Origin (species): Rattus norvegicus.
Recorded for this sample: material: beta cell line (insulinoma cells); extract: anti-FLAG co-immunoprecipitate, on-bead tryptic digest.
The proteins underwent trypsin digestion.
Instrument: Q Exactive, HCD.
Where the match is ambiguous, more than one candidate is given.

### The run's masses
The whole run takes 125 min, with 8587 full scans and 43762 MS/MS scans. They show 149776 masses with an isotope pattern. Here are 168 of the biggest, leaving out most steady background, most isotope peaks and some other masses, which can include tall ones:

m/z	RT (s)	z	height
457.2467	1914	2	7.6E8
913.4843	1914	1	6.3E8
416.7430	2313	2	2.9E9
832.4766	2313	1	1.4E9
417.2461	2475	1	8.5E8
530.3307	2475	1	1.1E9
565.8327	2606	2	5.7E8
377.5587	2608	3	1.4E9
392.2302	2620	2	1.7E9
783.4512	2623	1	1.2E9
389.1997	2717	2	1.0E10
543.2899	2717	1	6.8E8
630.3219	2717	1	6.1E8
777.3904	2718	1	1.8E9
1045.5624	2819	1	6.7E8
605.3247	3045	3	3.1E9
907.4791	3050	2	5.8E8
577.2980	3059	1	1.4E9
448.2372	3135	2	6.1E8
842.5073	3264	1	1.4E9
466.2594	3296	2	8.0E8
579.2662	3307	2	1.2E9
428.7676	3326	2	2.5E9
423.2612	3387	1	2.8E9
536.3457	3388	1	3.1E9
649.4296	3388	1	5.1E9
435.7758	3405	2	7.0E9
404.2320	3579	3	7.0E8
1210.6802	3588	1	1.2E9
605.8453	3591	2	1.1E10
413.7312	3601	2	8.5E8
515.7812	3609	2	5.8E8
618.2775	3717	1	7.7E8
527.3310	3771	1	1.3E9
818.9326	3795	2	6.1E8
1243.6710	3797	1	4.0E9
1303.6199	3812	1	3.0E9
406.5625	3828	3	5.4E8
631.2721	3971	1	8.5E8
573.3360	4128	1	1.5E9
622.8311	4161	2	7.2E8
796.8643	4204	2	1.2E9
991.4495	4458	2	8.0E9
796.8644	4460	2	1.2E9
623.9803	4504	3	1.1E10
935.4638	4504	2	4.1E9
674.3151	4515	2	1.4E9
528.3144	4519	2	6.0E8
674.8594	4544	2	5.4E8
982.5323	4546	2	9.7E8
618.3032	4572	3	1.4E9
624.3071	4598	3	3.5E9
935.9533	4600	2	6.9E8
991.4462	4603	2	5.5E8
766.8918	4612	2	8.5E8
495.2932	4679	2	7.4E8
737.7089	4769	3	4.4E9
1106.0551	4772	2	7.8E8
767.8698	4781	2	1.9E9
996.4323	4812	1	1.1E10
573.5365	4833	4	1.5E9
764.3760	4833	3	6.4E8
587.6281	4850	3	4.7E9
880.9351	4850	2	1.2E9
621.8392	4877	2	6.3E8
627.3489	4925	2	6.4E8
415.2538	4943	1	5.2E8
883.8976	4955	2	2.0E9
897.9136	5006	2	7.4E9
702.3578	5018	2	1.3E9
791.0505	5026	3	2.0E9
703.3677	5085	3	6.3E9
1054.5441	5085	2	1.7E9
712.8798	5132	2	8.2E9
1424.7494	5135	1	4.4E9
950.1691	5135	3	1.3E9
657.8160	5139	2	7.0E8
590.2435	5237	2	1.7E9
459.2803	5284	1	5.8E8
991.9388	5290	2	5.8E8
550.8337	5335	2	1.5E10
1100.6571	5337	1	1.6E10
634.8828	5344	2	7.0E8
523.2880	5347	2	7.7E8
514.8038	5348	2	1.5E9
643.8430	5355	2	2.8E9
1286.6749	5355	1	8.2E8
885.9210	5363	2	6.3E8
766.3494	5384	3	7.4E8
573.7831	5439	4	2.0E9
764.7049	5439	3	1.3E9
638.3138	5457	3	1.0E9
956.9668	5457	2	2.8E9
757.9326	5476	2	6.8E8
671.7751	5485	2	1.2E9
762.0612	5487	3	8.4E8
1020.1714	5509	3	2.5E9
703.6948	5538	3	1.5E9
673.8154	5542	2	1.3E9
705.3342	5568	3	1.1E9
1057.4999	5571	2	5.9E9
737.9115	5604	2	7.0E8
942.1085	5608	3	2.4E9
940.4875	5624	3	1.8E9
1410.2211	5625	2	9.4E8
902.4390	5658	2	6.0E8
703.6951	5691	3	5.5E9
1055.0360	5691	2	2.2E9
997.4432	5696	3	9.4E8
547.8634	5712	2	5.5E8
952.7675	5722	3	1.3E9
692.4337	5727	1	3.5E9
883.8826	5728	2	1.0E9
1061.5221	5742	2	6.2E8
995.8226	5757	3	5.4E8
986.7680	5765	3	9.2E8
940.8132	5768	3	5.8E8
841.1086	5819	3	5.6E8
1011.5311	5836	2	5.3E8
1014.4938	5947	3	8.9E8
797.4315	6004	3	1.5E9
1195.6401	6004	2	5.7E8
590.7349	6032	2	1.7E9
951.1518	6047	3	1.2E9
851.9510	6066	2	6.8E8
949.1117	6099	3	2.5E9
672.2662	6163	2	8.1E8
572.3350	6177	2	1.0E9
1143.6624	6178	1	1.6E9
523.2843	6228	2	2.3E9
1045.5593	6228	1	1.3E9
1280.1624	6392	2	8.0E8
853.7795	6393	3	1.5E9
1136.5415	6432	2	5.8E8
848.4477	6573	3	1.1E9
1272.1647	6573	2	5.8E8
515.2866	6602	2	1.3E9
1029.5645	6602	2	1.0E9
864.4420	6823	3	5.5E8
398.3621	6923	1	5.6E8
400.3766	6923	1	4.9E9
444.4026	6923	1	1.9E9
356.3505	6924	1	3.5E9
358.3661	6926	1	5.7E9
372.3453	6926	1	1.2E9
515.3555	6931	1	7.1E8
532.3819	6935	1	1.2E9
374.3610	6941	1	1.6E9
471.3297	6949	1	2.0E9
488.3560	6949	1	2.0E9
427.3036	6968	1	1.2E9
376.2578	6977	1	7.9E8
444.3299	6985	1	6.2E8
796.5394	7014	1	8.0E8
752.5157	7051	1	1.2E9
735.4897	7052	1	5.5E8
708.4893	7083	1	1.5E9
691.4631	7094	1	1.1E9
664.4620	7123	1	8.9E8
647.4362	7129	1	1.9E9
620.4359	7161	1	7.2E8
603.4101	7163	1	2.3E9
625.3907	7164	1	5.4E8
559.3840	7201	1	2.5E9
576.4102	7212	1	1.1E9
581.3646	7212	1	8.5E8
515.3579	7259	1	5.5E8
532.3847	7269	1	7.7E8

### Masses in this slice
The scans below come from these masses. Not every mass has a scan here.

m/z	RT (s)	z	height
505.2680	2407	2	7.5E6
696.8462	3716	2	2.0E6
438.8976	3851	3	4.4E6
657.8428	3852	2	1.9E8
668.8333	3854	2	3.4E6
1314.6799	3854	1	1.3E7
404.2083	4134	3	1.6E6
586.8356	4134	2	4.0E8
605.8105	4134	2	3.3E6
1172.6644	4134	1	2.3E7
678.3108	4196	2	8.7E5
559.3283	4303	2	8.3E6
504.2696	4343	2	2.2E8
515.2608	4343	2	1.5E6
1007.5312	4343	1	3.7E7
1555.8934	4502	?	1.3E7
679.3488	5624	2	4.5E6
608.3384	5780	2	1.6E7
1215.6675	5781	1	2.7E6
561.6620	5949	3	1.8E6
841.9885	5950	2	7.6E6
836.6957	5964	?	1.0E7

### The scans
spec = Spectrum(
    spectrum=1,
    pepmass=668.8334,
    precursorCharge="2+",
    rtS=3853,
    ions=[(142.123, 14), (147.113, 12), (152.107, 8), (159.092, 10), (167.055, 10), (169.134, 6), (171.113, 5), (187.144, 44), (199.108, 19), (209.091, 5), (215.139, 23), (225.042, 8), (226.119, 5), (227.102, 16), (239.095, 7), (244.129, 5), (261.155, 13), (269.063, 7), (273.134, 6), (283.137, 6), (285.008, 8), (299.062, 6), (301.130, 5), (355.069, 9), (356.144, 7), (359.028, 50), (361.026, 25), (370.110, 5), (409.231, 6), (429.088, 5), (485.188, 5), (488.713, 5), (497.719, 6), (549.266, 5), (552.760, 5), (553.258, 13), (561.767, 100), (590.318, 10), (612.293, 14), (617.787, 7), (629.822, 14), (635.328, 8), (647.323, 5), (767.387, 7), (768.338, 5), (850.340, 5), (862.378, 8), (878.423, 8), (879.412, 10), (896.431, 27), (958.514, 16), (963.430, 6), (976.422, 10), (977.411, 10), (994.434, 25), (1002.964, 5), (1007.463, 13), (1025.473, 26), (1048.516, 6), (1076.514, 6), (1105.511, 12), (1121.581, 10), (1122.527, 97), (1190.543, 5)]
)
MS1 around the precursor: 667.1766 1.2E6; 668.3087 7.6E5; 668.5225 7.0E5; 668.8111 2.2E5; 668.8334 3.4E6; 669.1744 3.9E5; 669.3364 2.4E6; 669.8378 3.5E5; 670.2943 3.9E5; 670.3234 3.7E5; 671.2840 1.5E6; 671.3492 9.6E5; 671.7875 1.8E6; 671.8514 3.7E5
Explained peaks: 147.113 (y1 +K) | 261.155 (y2 +N) | 767.387 (y6) | 896.431 (y7 +E) | 1025.473 (y8 +E) | 1122.527 (y9 +P) | 561.767 (y9^2) | 612.293 (y10^2 +T) | 215.139 (b2 +LT) | 850.340 (b7) | 963.430 (b8 +I) | 1076.514 (b9 +L) | 1190.543 (b10 +N) | 244.129 (y2-NH3) | 878.423 (y7-H2O) | 879.412 (y7-NH3) | 1007.463 (y8-H2O) | 1105.511 (y9-NH3) | 552.760 (y9-H2O^2) | 553.258 (y9-NH3^2) | 187.144 (a2) | 1048.516 (a9) | 171.113 (internal TP-CO) | 199.108 (internal TP) | 209.091 (internal PE-H2O) | 227.102 (internal PE) | 356.144 (internal PEE) | 485.188 (internal PEEE)
Suggested sequence: LTPEEEEILNK + a sodium ion in place of a proton (+21.982 Da) (site open)
ID confidence: good, 90%
Other possibilities: -

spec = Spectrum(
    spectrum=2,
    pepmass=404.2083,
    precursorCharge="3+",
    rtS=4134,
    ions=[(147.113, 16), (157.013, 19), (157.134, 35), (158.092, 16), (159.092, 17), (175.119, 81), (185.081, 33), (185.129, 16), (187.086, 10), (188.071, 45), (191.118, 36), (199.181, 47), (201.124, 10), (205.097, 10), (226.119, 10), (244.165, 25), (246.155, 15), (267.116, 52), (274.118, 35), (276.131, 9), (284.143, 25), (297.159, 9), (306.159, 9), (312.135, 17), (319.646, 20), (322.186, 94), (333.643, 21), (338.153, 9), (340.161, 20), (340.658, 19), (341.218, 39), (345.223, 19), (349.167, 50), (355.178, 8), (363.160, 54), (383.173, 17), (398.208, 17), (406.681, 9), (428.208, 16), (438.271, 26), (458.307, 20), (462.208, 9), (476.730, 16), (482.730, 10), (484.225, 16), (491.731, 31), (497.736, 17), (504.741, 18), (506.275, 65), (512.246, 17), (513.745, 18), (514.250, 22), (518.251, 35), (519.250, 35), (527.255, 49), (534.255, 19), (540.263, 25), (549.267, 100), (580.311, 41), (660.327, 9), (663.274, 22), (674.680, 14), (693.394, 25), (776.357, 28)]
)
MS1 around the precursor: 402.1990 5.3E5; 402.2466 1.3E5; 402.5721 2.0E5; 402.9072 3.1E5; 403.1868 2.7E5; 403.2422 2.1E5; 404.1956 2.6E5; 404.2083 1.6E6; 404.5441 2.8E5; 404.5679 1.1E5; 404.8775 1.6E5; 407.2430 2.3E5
Explained peaks: 175.119 (y1 +R) | 246.155 (y2 +A) | 345.223 (y3 +V) | 458.307 (y4 +L) | 406.681 (y7^2 +D(ca)NS) | 513.745 (y9^2 +LT) | 549.267 (y10^2 +A) | 185.129 (b2 +IA) | 158.092 (y1-NH3) | 504.741 (y9-H2O^2) | 540.263 (y10-H2O^2) | 157.134 (a2) | 398.208 (precursor-H2O^3) | 514.250 (y9^2 13C)
Suggested sequence: IALTDNSLVAR + a calcium ion in place of two protons (+37.947 Da) (site open)
ID confidence: good, 90%
Other possibilities: -

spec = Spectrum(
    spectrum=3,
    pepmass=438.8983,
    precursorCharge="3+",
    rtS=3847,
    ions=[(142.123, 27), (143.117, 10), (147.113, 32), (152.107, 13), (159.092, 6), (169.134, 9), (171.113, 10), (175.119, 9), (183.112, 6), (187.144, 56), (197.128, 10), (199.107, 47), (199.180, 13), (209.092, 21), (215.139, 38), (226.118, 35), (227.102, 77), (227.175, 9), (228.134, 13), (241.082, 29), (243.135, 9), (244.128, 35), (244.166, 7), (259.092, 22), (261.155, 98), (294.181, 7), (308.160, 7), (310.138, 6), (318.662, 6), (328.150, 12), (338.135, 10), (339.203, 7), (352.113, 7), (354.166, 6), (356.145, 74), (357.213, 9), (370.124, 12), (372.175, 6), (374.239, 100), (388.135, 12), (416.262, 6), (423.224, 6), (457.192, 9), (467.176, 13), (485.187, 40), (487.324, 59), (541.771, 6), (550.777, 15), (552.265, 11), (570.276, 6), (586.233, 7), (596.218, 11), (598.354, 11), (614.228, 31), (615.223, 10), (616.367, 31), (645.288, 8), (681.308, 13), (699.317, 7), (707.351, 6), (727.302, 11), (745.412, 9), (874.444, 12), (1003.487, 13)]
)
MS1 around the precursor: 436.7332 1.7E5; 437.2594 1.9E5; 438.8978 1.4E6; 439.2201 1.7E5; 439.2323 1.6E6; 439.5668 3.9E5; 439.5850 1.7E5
Against scan 1, this peptide measures about 21.98 Da lighter. The peaks in common include that scan's b2, y1 and y2. Shifted by that mass, divided by the ion's charge: scan 1's y6 to 745.412, y7 to 874.444, y8 to 1003.487, y9^2 to 550.777.
Explained peaks: 147.113 (y1 +K) | 261.155 (y2 +N) | 374.239 (y3 +L) | 487.324 (y4 +I) | 244.166 (y4^2) | 616.367 (y5 +E) | 745.412 (y6 +E) | 874.444 (y7 +E) | 1003.487 (y8 +E) | 550.777 (y9^2 +P) | 215.139 (b2 +LT) | 570.276 (b5 +PEE) | 699.317 (b6 +E) | 244.128 (y2-NH3) | 357.213 (y3-NH3) | 598.354 (y5-H2O) | 541.771 (y9-H2O^2) | 197.128 (b2-H2O) | 294.181 (b3-H2O) | 423.224 (b4-H2O) | 552.265 (b5-H2O) | 681.308 (b6-H2O) | 187.144 (a2) | 171.113 (internal TP-CO) | 199.107 (internal TP) | 199.180 (internal IL-CO) | 209.092 (internal PE-H2O) | 227.102 (internal PE) | 227.175 (internal IL) | 228.134 (internal LN) | 241.082 (internal EE-H2O) | 243.135 (internal EI) | 259.092 (internal EE) | 310.138 (internal TPE-H2O) | 328.150 (internal TPE) | 338.135 (internal PEE-H2O) | 354.166 (internal EEI-H2O) | 356.145 (internal PEE) | 370.124 (internal EEE-H2O) | 372.175 (internal EEI) | 388.135 (internal EEE) | 457.192 (internal TPEE) | 485.187 (internal PEEE) | 614.228 (internal PEEEE)
Suggested sequence: LTPEEEEILNK
ID confidence: firm, 99%
Other possibilities: -

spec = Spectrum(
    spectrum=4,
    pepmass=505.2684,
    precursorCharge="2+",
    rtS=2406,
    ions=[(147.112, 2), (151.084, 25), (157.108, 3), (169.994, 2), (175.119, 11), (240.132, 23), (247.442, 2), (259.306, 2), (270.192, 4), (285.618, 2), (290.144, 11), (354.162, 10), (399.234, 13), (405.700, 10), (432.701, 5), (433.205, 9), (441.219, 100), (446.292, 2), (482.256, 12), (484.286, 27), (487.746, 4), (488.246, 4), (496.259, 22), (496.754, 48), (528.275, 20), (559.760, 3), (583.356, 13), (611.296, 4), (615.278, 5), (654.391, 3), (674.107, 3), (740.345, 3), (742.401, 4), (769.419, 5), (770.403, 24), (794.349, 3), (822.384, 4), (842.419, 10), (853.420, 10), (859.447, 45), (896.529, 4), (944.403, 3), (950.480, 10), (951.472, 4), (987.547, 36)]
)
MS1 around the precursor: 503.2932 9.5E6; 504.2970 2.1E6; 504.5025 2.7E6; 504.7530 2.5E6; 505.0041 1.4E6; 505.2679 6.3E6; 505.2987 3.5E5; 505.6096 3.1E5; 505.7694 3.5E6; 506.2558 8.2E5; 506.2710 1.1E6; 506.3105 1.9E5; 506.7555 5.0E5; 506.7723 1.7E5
Explained peaks: -
Suggested sequence: unassigned

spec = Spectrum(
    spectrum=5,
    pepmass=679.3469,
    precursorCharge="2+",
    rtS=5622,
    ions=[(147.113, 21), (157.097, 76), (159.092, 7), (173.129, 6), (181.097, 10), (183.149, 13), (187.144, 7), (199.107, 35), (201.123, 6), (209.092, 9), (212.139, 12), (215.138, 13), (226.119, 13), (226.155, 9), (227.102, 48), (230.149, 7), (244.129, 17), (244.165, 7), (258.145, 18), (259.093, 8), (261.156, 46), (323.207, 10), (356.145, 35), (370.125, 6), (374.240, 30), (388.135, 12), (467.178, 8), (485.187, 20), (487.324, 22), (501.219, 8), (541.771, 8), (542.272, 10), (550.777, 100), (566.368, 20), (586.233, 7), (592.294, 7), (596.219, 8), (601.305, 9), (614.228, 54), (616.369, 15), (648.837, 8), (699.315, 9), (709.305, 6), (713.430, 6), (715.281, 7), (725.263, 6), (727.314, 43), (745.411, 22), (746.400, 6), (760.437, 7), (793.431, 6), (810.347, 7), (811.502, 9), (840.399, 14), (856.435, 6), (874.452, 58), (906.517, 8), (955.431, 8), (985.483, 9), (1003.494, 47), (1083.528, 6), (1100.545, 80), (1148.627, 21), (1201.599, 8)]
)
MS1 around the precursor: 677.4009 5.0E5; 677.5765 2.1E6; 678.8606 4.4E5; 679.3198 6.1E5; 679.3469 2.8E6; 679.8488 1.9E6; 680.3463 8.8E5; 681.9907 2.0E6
Against scan 3, this peptide measures about 43.01 Da heavier. Shared peaks include that scan's y2, y3, y4, y5, y6, y7, y8 and y9^2. Shifted by that mass: that scan's b2 to 258.145.
Explained peaks: 147.113 (y1 +K) | 261.156 (y2 +N) | 374.240 (y3 +L) | 487.324 (y4 +I) | 616.369 (y5 +E) | 745.411 (y6 +E) | 874.452 (y7 +E) | 1003.494 (y8 +E) | 1100.545 (y9 +P) | 550.777 (y9^2) | 1201.599 (y10 +T) | 601.305 (y10^2) | 157.097 (b1 +(carb)-L) | 258.145 (b2 +T) | 244.129 (y2-NH3) | 856.435 (y7-H2O) | 985.483 (y8-H2O) | 1083.528 (y9-NH3) | 541.771 (y9-H2O^2) | 592.294 (y10-H2O^2) | 230.149 (a2) | 181.097 (internal TP-H2O) | 199.107 (internal TP) | 209.092 (internal PE-H2O) | 227.102 (internal PE) | 259.093 (internal EE) | 356.145 (internal PEE) | 370.125 (internal EEE-H2O) | 388.135 (internal EEE) | 485.187 (internal PEEE) | 501.219 (internal EEEI) | 614.228 (internal PEEEE) | 727.314 (internal PEEEEI) | 542.272 (y9-H2O^2 13C)
Suggested sequence: (carb)-LTPEEEEILNK
ID confidence: good, 90%
Other possibilities: -

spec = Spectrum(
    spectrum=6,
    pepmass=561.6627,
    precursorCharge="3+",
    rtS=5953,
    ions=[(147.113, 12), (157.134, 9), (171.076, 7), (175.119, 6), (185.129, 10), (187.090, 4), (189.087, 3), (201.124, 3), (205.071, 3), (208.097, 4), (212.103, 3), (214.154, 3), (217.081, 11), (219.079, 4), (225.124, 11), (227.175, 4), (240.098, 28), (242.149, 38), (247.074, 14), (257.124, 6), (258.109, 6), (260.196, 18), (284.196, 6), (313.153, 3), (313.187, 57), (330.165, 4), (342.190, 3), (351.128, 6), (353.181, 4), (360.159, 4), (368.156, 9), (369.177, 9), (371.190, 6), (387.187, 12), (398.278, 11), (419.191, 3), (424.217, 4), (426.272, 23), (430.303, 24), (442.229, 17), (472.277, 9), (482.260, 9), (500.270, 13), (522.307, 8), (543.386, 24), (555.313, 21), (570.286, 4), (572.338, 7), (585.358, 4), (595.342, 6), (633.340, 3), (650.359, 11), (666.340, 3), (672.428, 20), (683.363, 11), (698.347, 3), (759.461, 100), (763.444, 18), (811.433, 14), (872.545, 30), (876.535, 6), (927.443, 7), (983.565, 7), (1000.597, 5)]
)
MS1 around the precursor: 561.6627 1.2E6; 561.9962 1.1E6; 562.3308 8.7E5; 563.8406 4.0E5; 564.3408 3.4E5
Explained peaks: 147.113 (y1 +K) | 260.196 (y2 +L) | 430.303 (y4 +GL) | 543.386 (y5 +L) | 672.428 (y6 +E) | 759.461 (y7 +S) | 872.545 (y8 +L) | 1000.597 (y9 +Q) | 242.149 (b2 +LQ) | 313.187 (b3 +A) | 426.272 (b4 +I) | 555.313 (b5 +E) | 811.433 (b7 +QQ) | 225.124 (b2-NH3) | 666.340 (b6-NH3) | 214.154 (a2) | 398.278 (a4) | 157.134 (internal AI-CO) | 185.129 (internal AI) | 189.087 (internal SE-CO) | 201.124 (internal LS) | 217.081 (internal SE) | 227.175 (internal LL) | 240.098 (internal EQ-H2O) | 257.124 (internal QQ) | 258.109 (internal EQ) | 284.196 (internal LGL) | 330.165 (internal LSE) | 353.181 (internal IEQ-H2O) | 371.190 (internal IEQ) | 387.187 (internal SELG) | 442.229 (internal QAIE)
Suggested sequence: LQAIEQQLSELGLLK
ID confidence: firm, 99%
Other possibilities: -

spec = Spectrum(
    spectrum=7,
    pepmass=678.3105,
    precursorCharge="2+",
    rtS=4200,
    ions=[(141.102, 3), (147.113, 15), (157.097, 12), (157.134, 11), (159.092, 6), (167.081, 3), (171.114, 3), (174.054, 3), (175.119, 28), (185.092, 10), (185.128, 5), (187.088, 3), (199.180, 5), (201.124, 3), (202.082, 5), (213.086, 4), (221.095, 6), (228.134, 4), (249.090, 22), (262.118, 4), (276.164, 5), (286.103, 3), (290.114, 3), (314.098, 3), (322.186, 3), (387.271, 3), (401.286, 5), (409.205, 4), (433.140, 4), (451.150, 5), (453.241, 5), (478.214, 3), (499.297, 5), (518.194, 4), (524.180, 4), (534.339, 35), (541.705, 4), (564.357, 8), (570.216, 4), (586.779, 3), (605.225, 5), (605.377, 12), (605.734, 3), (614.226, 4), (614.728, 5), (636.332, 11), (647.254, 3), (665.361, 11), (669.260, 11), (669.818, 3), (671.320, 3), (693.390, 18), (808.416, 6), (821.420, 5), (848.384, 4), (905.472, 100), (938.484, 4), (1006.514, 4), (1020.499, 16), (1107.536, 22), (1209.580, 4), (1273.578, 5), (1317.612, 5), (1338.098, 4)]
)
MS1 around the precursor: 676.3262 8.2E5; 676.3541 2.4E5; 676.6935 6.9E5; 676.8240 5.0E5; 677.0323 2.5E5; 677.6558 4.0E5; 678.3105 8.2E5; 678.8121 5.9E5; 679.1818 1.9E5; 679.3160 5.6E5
Explained peaks: 175.119 (y1 +R) | 401.286 (y3 +LL) | 564.357 (y4 +Y) | 693.390 (y5 +E) | 808.416 (y6 +D) | 905.472 (y7 +P) | 453.241 (y7^2) | 1020.499 (y8 +D) | 1107.536 (y9 +S) | 249.090 (b2 +M(ox)T) | 451.150 (b4 +SD) | 185.092 (b2-CH4SO) | 433.140 (b4-H2O) | 221.095 (a2) | 213.086 (internal DP)
Suggested sequence: M(ox)TSDPDEYLLR
ID confidence: firm, 99%
Other possibilities: -

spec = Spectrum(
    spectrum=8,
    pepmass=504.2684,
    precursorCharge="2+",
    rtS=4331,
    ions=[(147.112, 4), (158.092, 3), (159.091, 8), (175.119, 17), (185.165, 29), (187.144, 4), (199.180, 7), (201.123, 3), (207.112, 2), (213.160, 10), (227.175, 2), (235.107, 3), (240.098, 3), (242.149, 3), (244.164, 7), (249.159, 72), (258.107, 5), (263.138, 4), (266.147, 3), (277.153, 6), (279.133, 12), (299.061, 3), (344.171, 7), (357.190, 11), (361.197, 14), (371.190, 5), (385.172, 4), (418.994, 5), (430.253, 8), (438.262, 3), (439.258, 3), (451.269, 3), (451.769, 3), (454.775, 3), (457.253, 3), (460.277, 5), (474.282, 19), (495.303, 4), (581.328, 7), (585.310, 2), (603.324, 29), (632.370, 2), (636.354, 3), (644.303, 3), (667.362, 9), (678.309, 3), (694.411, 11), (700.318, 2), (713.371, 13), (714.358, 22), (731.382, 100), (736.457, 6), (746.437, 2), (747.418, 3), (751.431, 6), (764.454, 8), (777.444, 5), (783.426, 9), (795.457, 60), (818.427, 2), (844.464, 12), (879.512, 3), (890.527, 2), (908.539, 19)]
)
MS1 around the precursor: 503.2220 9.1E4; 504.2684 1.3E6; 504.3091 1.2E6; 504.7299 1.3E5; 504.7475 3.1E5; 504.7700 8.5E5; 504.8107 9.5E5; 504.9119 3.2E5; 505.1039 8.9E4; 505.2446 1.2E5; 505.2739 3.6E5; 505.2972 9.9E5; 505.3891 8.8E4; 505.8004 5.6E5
Explained peaks: 175.119 (y1 +R) | 361.197 (y2 +W) | 474.282 (y3 +L) | 603.324 (y4 +E) | 731.382 (y5 +Q) | 844.464 (y6 +I) | 277.153 (b2 +YI) | 158.092 (y1-NH3) | 344.171 (y2-NH3) | 457.253 (y3-NH3) | 585.310 (y4-H2O) | 713.371 (y5-H2O) | 714.358 (y5-NH3) | 357.190 (y5-H2O^2) | 249.159 (a2) | 240.098 (internal QE-H2O) | 242.149 (internal IQ) | 258.107 (internal QE) | 371.190 (internal IQE) | 159.091 (imm. W)
Suggested sequence: YIQELWR
ID confidence: firm, 99%
Other possibilities: -

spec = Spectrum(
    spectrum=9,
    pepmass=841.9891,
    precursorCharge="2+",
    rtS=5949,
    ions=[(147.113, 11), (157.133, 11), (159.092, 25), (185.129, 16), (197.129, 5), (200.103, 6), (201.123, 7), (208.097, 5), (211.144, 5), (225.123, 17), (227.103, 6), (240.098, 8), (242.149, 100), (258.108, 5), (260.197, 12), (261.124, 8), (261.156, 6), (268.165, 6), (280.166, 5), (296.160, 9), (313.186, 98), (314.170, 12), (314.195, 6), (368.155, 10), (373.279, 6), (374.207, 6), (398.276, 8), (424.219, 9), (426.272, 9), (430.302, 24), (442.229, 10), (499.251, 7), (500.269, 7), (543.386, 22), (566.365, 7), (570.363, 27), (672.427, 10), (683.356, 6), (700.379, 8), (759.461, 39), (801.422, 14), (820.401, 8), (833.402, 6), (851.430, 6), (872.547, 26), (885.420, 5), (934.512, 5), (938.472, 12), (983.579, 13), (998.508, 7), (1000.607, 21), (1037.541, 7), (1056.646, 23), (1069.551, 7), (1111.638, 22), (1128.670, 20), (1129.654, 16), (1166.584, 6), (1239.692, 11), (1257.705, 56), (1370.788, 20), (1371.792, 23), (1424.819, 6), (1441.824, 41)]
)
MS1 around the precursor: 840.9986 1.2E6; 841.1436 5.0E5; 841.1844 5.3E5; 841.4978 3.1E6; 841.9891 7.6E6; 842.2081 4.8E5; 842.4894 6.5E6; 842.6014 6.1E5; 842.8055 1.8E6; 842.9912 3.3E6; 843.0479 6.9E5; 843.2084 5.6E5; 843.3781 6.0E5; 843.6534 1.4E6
Same neutral mass as scan 6, in a different charge state and at about the same time. The peaks in common include scan 6's y1, y2, y4, y5, y6, y7, y8 and y9.
Explained peaks: 147.113 (y1 +K) | 260.197 (y2 +L) | 373.279 (y3 +L) | 430.302 (y4 +G) | 543.386 (y5 +L) | 672.427 (y6 +E) | 759.461 (y7 +S) | 872.547 (y8 +L) | 1000.607 (y9 +Q) | 1128.670 (y10 +Q) | 1257.705 (y11 +E) | 1370.788 (y12 +I) | 1441.824 (y13 +A) | 242.149 (b2 +LQ) | 313.186 (b3 +A) | 426.272 (b4 +I) | 983.579 (y9-NH3) | 1111.638 (y10-NH3) | 1239.692 (y11-H2O) | 225.123 (b2-NH3) | 296.160 (b3-NH3) | 398.276 (a4) | 157.133 (internal AI-CO) | 185.129 (internal AI) | 200.103 (internal QA) | 201.123 (internal LS) | 240.098 (internal EQ-H2O) | 258.108 (internal EQ) | 314.170 (internal AIE) | 442.229 (internal QAIE) | 499.251 (internal IEQQ) | 1371.792 (y12 13C)
Suggested sequence: LQAIEQQLSELGLLK
ID confidence: firm, 99%
Other possibilities: -

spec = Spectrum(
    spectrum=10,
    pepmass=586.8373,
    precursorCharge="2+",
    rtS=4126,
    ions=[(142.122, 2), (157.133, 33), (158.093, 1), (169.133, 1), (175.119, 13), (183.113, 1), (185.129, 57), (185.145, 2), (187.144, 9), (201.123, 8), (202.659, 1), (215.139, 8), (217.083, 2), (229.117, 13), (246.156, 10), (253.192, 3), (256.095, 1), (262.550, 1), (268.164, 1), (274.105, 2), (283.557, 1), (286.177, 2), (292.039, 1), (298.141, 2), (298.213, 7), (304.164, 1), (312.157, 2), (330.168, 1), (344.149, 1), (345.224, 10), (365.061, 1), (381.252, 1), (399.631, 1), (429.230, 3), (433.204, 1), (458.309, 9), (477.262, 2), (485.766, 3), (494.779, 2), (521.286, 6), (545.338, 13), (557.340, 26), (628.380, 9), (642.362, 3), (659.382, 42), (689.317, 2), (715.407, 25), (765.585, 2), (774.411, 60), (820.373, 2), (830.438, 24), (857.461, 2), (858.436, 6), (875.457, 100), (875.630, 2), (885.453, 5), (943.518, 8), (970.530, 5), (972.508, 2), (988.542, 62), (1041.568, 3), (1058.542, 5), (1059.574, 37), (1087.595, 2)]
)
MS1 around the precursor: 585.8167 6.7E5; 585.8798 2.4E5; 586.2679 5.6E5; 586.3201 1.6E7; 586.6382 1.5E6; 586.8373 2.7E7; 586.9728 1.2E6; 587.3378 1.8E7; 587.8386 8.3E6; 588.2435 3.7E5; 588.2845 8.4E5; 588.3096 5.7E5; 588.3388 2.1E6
Relative to scan 2, the neutral mass is about 37.94 Da lighter. The peaks in common include scan 2's b2, y1, y2, y3 and y4. Moved by the same mass, divided by the ion's charge: that scan's y9^2 to 494.779.
Explained peaks: 175.119 (y1 +R) | 246.156 (y2 +A) | 345.224 (y3 +V) | 458.309 (y4 +L) | 545.338 (y5 +S) | 659.382 (y6 +N) | 774.411 (y7 +D) | 875.457 (y8 +T) | 988.542 (y9 +L) | 494.779 (y9^2) | 1059.574 (y10 +A) | 185.129 (b2 +IA) | 298.213 (b3 +L) | 158.093 (y1-NH3) | 642.362 (y6-NH3) | 858.436 (y8-NH3) | 429.230 (y8-H2O^2) | 970.530 (y9-H2O) | 485.766 (y9-H2O^2) | 1041.568 (y10-H2O) | 521.286 (y10-H2O^2) | 381.252 (b4-H2O) | 157.133 (a2) | 183.113 (internal SL-H2O) | 187.144 (internal LT-CO) | 201.123 (internal SL) | 215.139 (internal LT) | 217.083 (internal TD) | 268.164 (internal ALT-H2O) | 286.177 (internal ALT) | 312.157 (internal LTD-H2O) | 330.168 (internal LTD)
Suggested sequence: IALTDNSLVAR
ID confidence: firm, 99%
Other possibilities: -
Likely co-fragmented peptide: LDIDSAPITAR, charge 2, m/z 586.32; its peaks: 229.117 (b2) | 557.340 (y5) | 628.380 (y6) | 715.407 (y7) | 830.438 (y8) | 943.518 (y9) | 1058.542 (y10)

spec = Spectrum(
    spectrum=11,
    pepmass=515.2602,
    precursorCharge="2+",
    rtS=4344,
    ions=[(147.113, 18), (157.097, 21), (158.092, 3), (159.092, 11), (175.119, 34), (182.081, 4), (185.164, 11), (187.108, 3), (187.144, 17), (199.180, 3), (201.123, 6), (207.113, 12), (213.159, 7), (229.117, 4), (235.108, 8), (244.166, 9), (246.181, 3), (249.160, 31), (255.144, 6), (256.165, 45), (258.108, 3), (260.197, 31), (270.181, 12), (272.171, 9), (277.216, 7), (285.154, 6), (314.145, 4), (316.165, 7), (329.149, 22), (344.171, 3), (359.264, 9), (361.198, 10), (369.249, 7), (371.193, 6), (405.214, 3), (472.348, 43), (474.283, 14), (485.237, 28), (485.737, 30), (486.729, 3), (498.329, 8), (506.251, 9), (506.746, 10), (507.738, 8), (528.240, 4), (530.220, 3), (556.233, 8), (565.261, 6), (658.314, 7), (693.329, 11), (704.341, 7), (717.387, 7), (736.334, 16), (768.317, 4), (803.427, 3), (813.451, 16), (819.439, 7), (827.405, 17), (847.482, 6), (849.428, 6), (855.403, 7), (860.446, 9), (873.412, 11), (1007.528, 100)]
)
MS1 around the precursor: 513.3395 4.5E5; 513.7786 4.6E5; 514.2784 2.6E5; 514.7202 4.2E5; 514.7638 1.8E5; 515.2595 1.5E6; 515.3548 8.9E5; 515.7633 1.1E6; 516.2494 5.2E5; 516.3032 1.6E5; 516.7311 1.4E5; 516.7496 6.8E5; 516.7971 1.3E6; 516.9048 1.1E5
Relative to scan 8, this peptide measures about 21.98 Da heavier. Shared peaks include that scan's y1, y2 and y3.
Explained peaks: 175.119 (y1 +R) | 361.198 (y2 +W) | 474.283 (y3 +L) | 405.214 (b3 +YIQ) | 556.233 (b4 +E(na)) | 855.403 (b6 +LW) | 158.092 (y1-NH3) | 344.171 (y2-NH3) | 736.334 (y5-NH3) | 849.428 (y6-NH3) | 249.160 (a2) | 528.240 (a4) | 827.405 (a6) | 506.251 (precursor-H2O^2) | 506.746 (precursor-NH3^2) | 159.092 (imm. W)
Suggested sequence: YIQELWR with a sodium ion in place of a proton (+21.982 Da) (unlocalised)
ID confidence: good, 90%
Other possibilities: -

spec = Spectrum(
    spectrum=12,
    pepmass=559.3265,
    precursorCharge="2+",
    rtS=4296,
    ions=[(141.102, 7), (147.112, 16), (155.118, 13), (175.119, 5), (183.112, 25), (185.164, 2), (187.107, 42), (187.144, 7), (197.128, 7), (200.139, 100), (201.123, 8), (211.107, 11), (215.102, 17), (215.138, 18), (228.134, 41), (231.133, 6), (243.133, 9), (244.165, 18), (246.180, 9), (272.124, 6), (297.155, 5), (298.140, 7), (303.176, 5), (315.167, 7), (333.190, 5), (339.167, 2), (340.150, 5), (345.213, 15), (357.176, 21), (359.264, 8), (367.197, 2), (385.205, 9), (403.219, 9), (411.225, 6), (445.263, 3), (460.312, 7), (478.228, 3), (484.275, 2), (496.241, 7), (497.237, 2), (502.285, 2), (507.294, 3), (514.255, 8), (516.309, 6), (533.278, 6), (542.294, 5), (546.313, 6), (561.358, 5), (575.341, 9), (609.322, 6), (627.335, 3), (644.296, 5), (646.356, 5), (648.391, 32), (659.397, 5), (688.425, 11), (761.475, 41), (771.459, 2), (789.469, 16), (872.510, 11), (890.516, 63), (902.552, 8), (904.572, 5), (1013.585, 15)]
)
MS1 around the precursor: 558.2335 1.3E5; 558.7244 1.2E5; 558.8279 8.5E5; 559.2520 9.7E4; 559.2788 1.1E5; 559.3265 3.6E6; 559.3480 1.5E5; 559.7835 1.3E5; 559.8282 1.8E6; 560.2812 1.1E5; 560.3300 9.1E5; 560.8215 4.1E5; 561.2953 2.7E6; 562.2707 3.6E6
Explained peaks: 147.112 (y1 +K) | 246.180 (y2 +V) | 359.264 (y3 +L) | 460.312 (y4 +T) | 561.358 (y5 +T) | 648.391 (y6 +S) | 761.475 (y7 +L) | 890.516 (y8 +E) | 228.134 (b2 +NL) | 357.176 (b3 +E) | 872.510 (y8-H2O) | 211.107 (b2-NH3) | 339.167 (b3-H2O) | 340.150 (b3-NH3) | 200.139 (a2) | 183.112 (internal LS-H2O) | 187.144 (internal TL-CO) | 197.128 (internal TL-H2O) | 201.123 (internal LS) | 215.138 (internal TL) | 243.133 (internal LE) | 403.219 (internal LSTT)
Suggested sequence: NLELSTTLVK
ID confidence: firm, 99%
Other possibilities: -

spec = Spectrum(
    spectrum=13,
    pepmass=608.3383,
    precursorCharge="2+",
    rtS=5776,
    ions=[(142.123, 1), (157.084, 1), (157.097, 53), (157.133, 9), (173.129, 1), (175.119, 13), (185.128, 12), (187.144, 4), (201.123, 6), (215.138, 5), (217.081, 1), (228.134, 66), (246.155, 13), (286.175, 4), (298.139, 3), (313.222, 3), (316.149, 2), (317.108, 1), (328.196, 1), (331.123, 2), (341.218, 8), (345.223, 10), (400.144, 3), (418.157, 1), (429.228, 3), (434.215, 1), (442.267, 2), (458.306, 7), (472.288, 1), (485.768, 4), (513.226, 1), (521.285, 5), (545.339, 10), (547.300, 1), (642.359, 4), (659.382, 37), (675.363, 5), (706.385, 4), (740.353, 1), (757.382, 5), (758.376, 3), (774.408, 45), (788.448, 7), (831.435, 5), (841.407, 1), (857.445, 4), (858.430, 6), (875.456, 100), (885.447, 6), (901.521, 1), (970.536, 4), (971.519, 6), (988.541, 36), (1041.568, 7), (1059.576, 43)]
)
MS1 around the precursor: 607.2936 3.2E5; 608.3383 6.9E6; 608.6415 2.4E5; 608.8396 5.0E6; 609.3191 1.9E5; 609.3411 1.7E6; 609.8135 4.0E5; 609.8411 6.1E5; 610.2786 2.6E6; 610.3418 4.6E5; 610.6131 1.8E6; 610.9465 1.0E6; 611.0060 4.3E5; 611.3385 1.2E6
Relative to scan 10, this peptide measures about 43.00 Da heavier. The peaks in common include that scan's y3, y4, y5, y6, y7, y8, y9 and y10. Shifted by that mass: that scan's b2 to 228.134, b3 to 341.218.
Explained peaks: 175.119 (y1 +R) | 246.155 (y2 +A) | 345.223 (y3 +V) | 458.306 (y4 +L) | 545.339 (y5 +S) | 659.382 (y6 +N) | 774.408 (y7 +D) | 875.456 (y8 +T) | 988.541 (y9 +L) | 1059.576 (y10 +A) | 157.097 (b1 +(carb)-I) | 228.134 (b2 +A) | 341.218 (b3 +L) | 442.267 (b4 +T) | 328.196 (y3-NH3) | 642.359 (y6-NH3) | 757.382 (y7-NH3) | 857.445 (y8-H2O) | 858.430 (y8-NH3) | 429.228 (y8-H2O^2) | 971.519 (y9-NH3) | 485.768 (y9-H2O^2) | 521.285 (y10-H2O^2) | 740.353 (b7-H2O) | 313.222 (a3) | 157.133 (internal AL-CO) | 173.129 (internal SL-CO) | 185.128 (internal AL) | 187.144 (internal LT-CO) | 201.123 (internal SL) | 215.138 (internal LT) | 217.081 (internal TD) | 286.175 (internal ALT) | 317.108 (internal DNS) | 331.123 (internal TDN) | 418.157 (internal TDNS)
Suggested sequence: (carb)-IALTDNSLVAR
ID confidence: good, 85%
Other possibilities: other, speculative, 15%

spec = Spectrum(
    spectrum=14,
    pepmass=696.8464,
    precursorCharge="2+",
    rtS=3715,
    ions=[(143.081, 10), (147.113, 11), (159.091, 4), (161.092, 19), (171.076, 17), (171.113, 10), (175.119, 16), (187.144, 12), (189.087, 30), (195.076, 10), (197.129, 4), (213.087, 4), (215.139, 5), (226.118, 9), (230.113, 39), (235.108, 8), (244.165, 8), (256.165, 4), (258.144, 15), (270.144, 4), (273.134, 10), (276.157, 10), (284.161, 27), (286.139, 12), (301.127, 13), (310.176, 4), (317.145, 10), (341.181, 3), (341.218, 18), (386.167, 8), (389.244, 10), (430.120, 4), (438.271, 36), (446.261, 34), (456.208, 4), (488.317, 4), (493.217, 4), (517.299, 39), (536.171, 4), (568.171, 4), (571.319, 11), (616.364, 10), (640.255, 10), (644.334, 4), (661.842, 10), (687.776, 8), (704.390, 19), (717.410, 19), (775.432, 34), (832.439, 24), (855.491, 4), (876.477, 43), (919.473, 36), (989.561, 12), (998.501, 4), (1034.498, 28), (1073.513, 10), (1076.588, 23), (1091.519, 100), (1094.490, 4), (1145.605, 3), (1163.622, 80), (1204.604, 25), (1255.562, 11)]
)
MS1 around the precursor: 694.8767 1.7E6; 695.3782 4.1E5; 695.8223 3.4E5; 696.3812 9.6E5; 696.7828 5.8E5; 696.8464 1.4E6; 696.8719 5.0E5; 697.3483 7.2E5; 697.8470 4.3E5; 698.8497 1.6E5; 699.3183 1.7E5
Explained peaks: 147.113 (y1 +K) | 276.157 (y2 +E) | 446.261 (y4 +GL) | 517.299 (y5 +A) | 616.364 (y6 +V) | 717.410 (y7 +T) | 832.439 (y8 +D) | 919.473 (y9 +S) | 1034.498 (y10 +D) | 1091.519 (y11 +G) | 1204.604 (y12 +L) | 189.087 (b2 +ST) | 258.144 (y2-H2O) | 1073.513 (y11-H2O) | 171.076 (b2-H2O) | 284.161 (b3-H2O) | 341.181 (b4-H2O) | 456.208 (b5-H2O) | 161.092 (a2) | 171.113 (internal LG) | 187.144 (internal TL-CO) | 197.129 (internal TL-H2O) | 215.139 (internal TL) | 286.139 (internal LGD) | 341.218 (internal VAGL)
Suggested sequence: STLGDSDTVAGLEK
ID confidence: firm, 99%
Other possibilities: -

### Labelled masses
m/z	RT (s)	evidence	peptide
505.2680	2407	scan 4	no label
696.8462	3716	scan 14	STLGDSDTVAGLEK
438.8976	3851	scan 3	LTPEEEEILNK
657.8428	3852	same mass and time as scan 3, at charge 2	LTPEEEEILNK
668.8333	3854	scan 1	LTPEEEEILNK with a sodium ion in place of a proton (+21.982 Da); the site is not settled
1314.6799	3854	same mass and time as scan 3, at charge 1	LTPEEEEILNK
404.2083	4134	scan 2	IALTDNSLVAR with a calcium ion in place of two protons (+37.947 Da) (unlocalised)
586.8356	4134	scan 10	IALTDNSLVAR
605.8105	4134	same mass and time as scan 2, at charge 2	IALTDNSLVAR plus a calcium ion in place of two protons (+37.947 Da), site not determined
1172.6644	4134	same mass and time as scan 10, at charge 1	IALTDNSLVAR
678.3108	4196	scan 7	M(ox)TSDPDEYLLR
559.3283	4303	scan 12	NLELSTTLVK
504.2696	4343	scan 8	YIQELWR
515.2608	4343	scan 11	YIQELWR plus a sodium ion in place of a proton (+21.982 Da), site not determined
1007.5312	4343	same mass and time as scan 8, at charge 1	YIQELWR
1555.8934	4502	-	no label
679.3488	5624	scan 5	(carb)-LTPEEEEILNK
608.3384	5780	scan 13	(carb)-IALTDNSLVAR
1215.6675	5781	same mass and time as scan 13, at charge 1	(carb)-IALTDNSLVAR
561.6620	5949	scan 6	LQAIEQQLSELGLLK
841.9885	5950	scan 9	LQAIEQQLSELGLLK
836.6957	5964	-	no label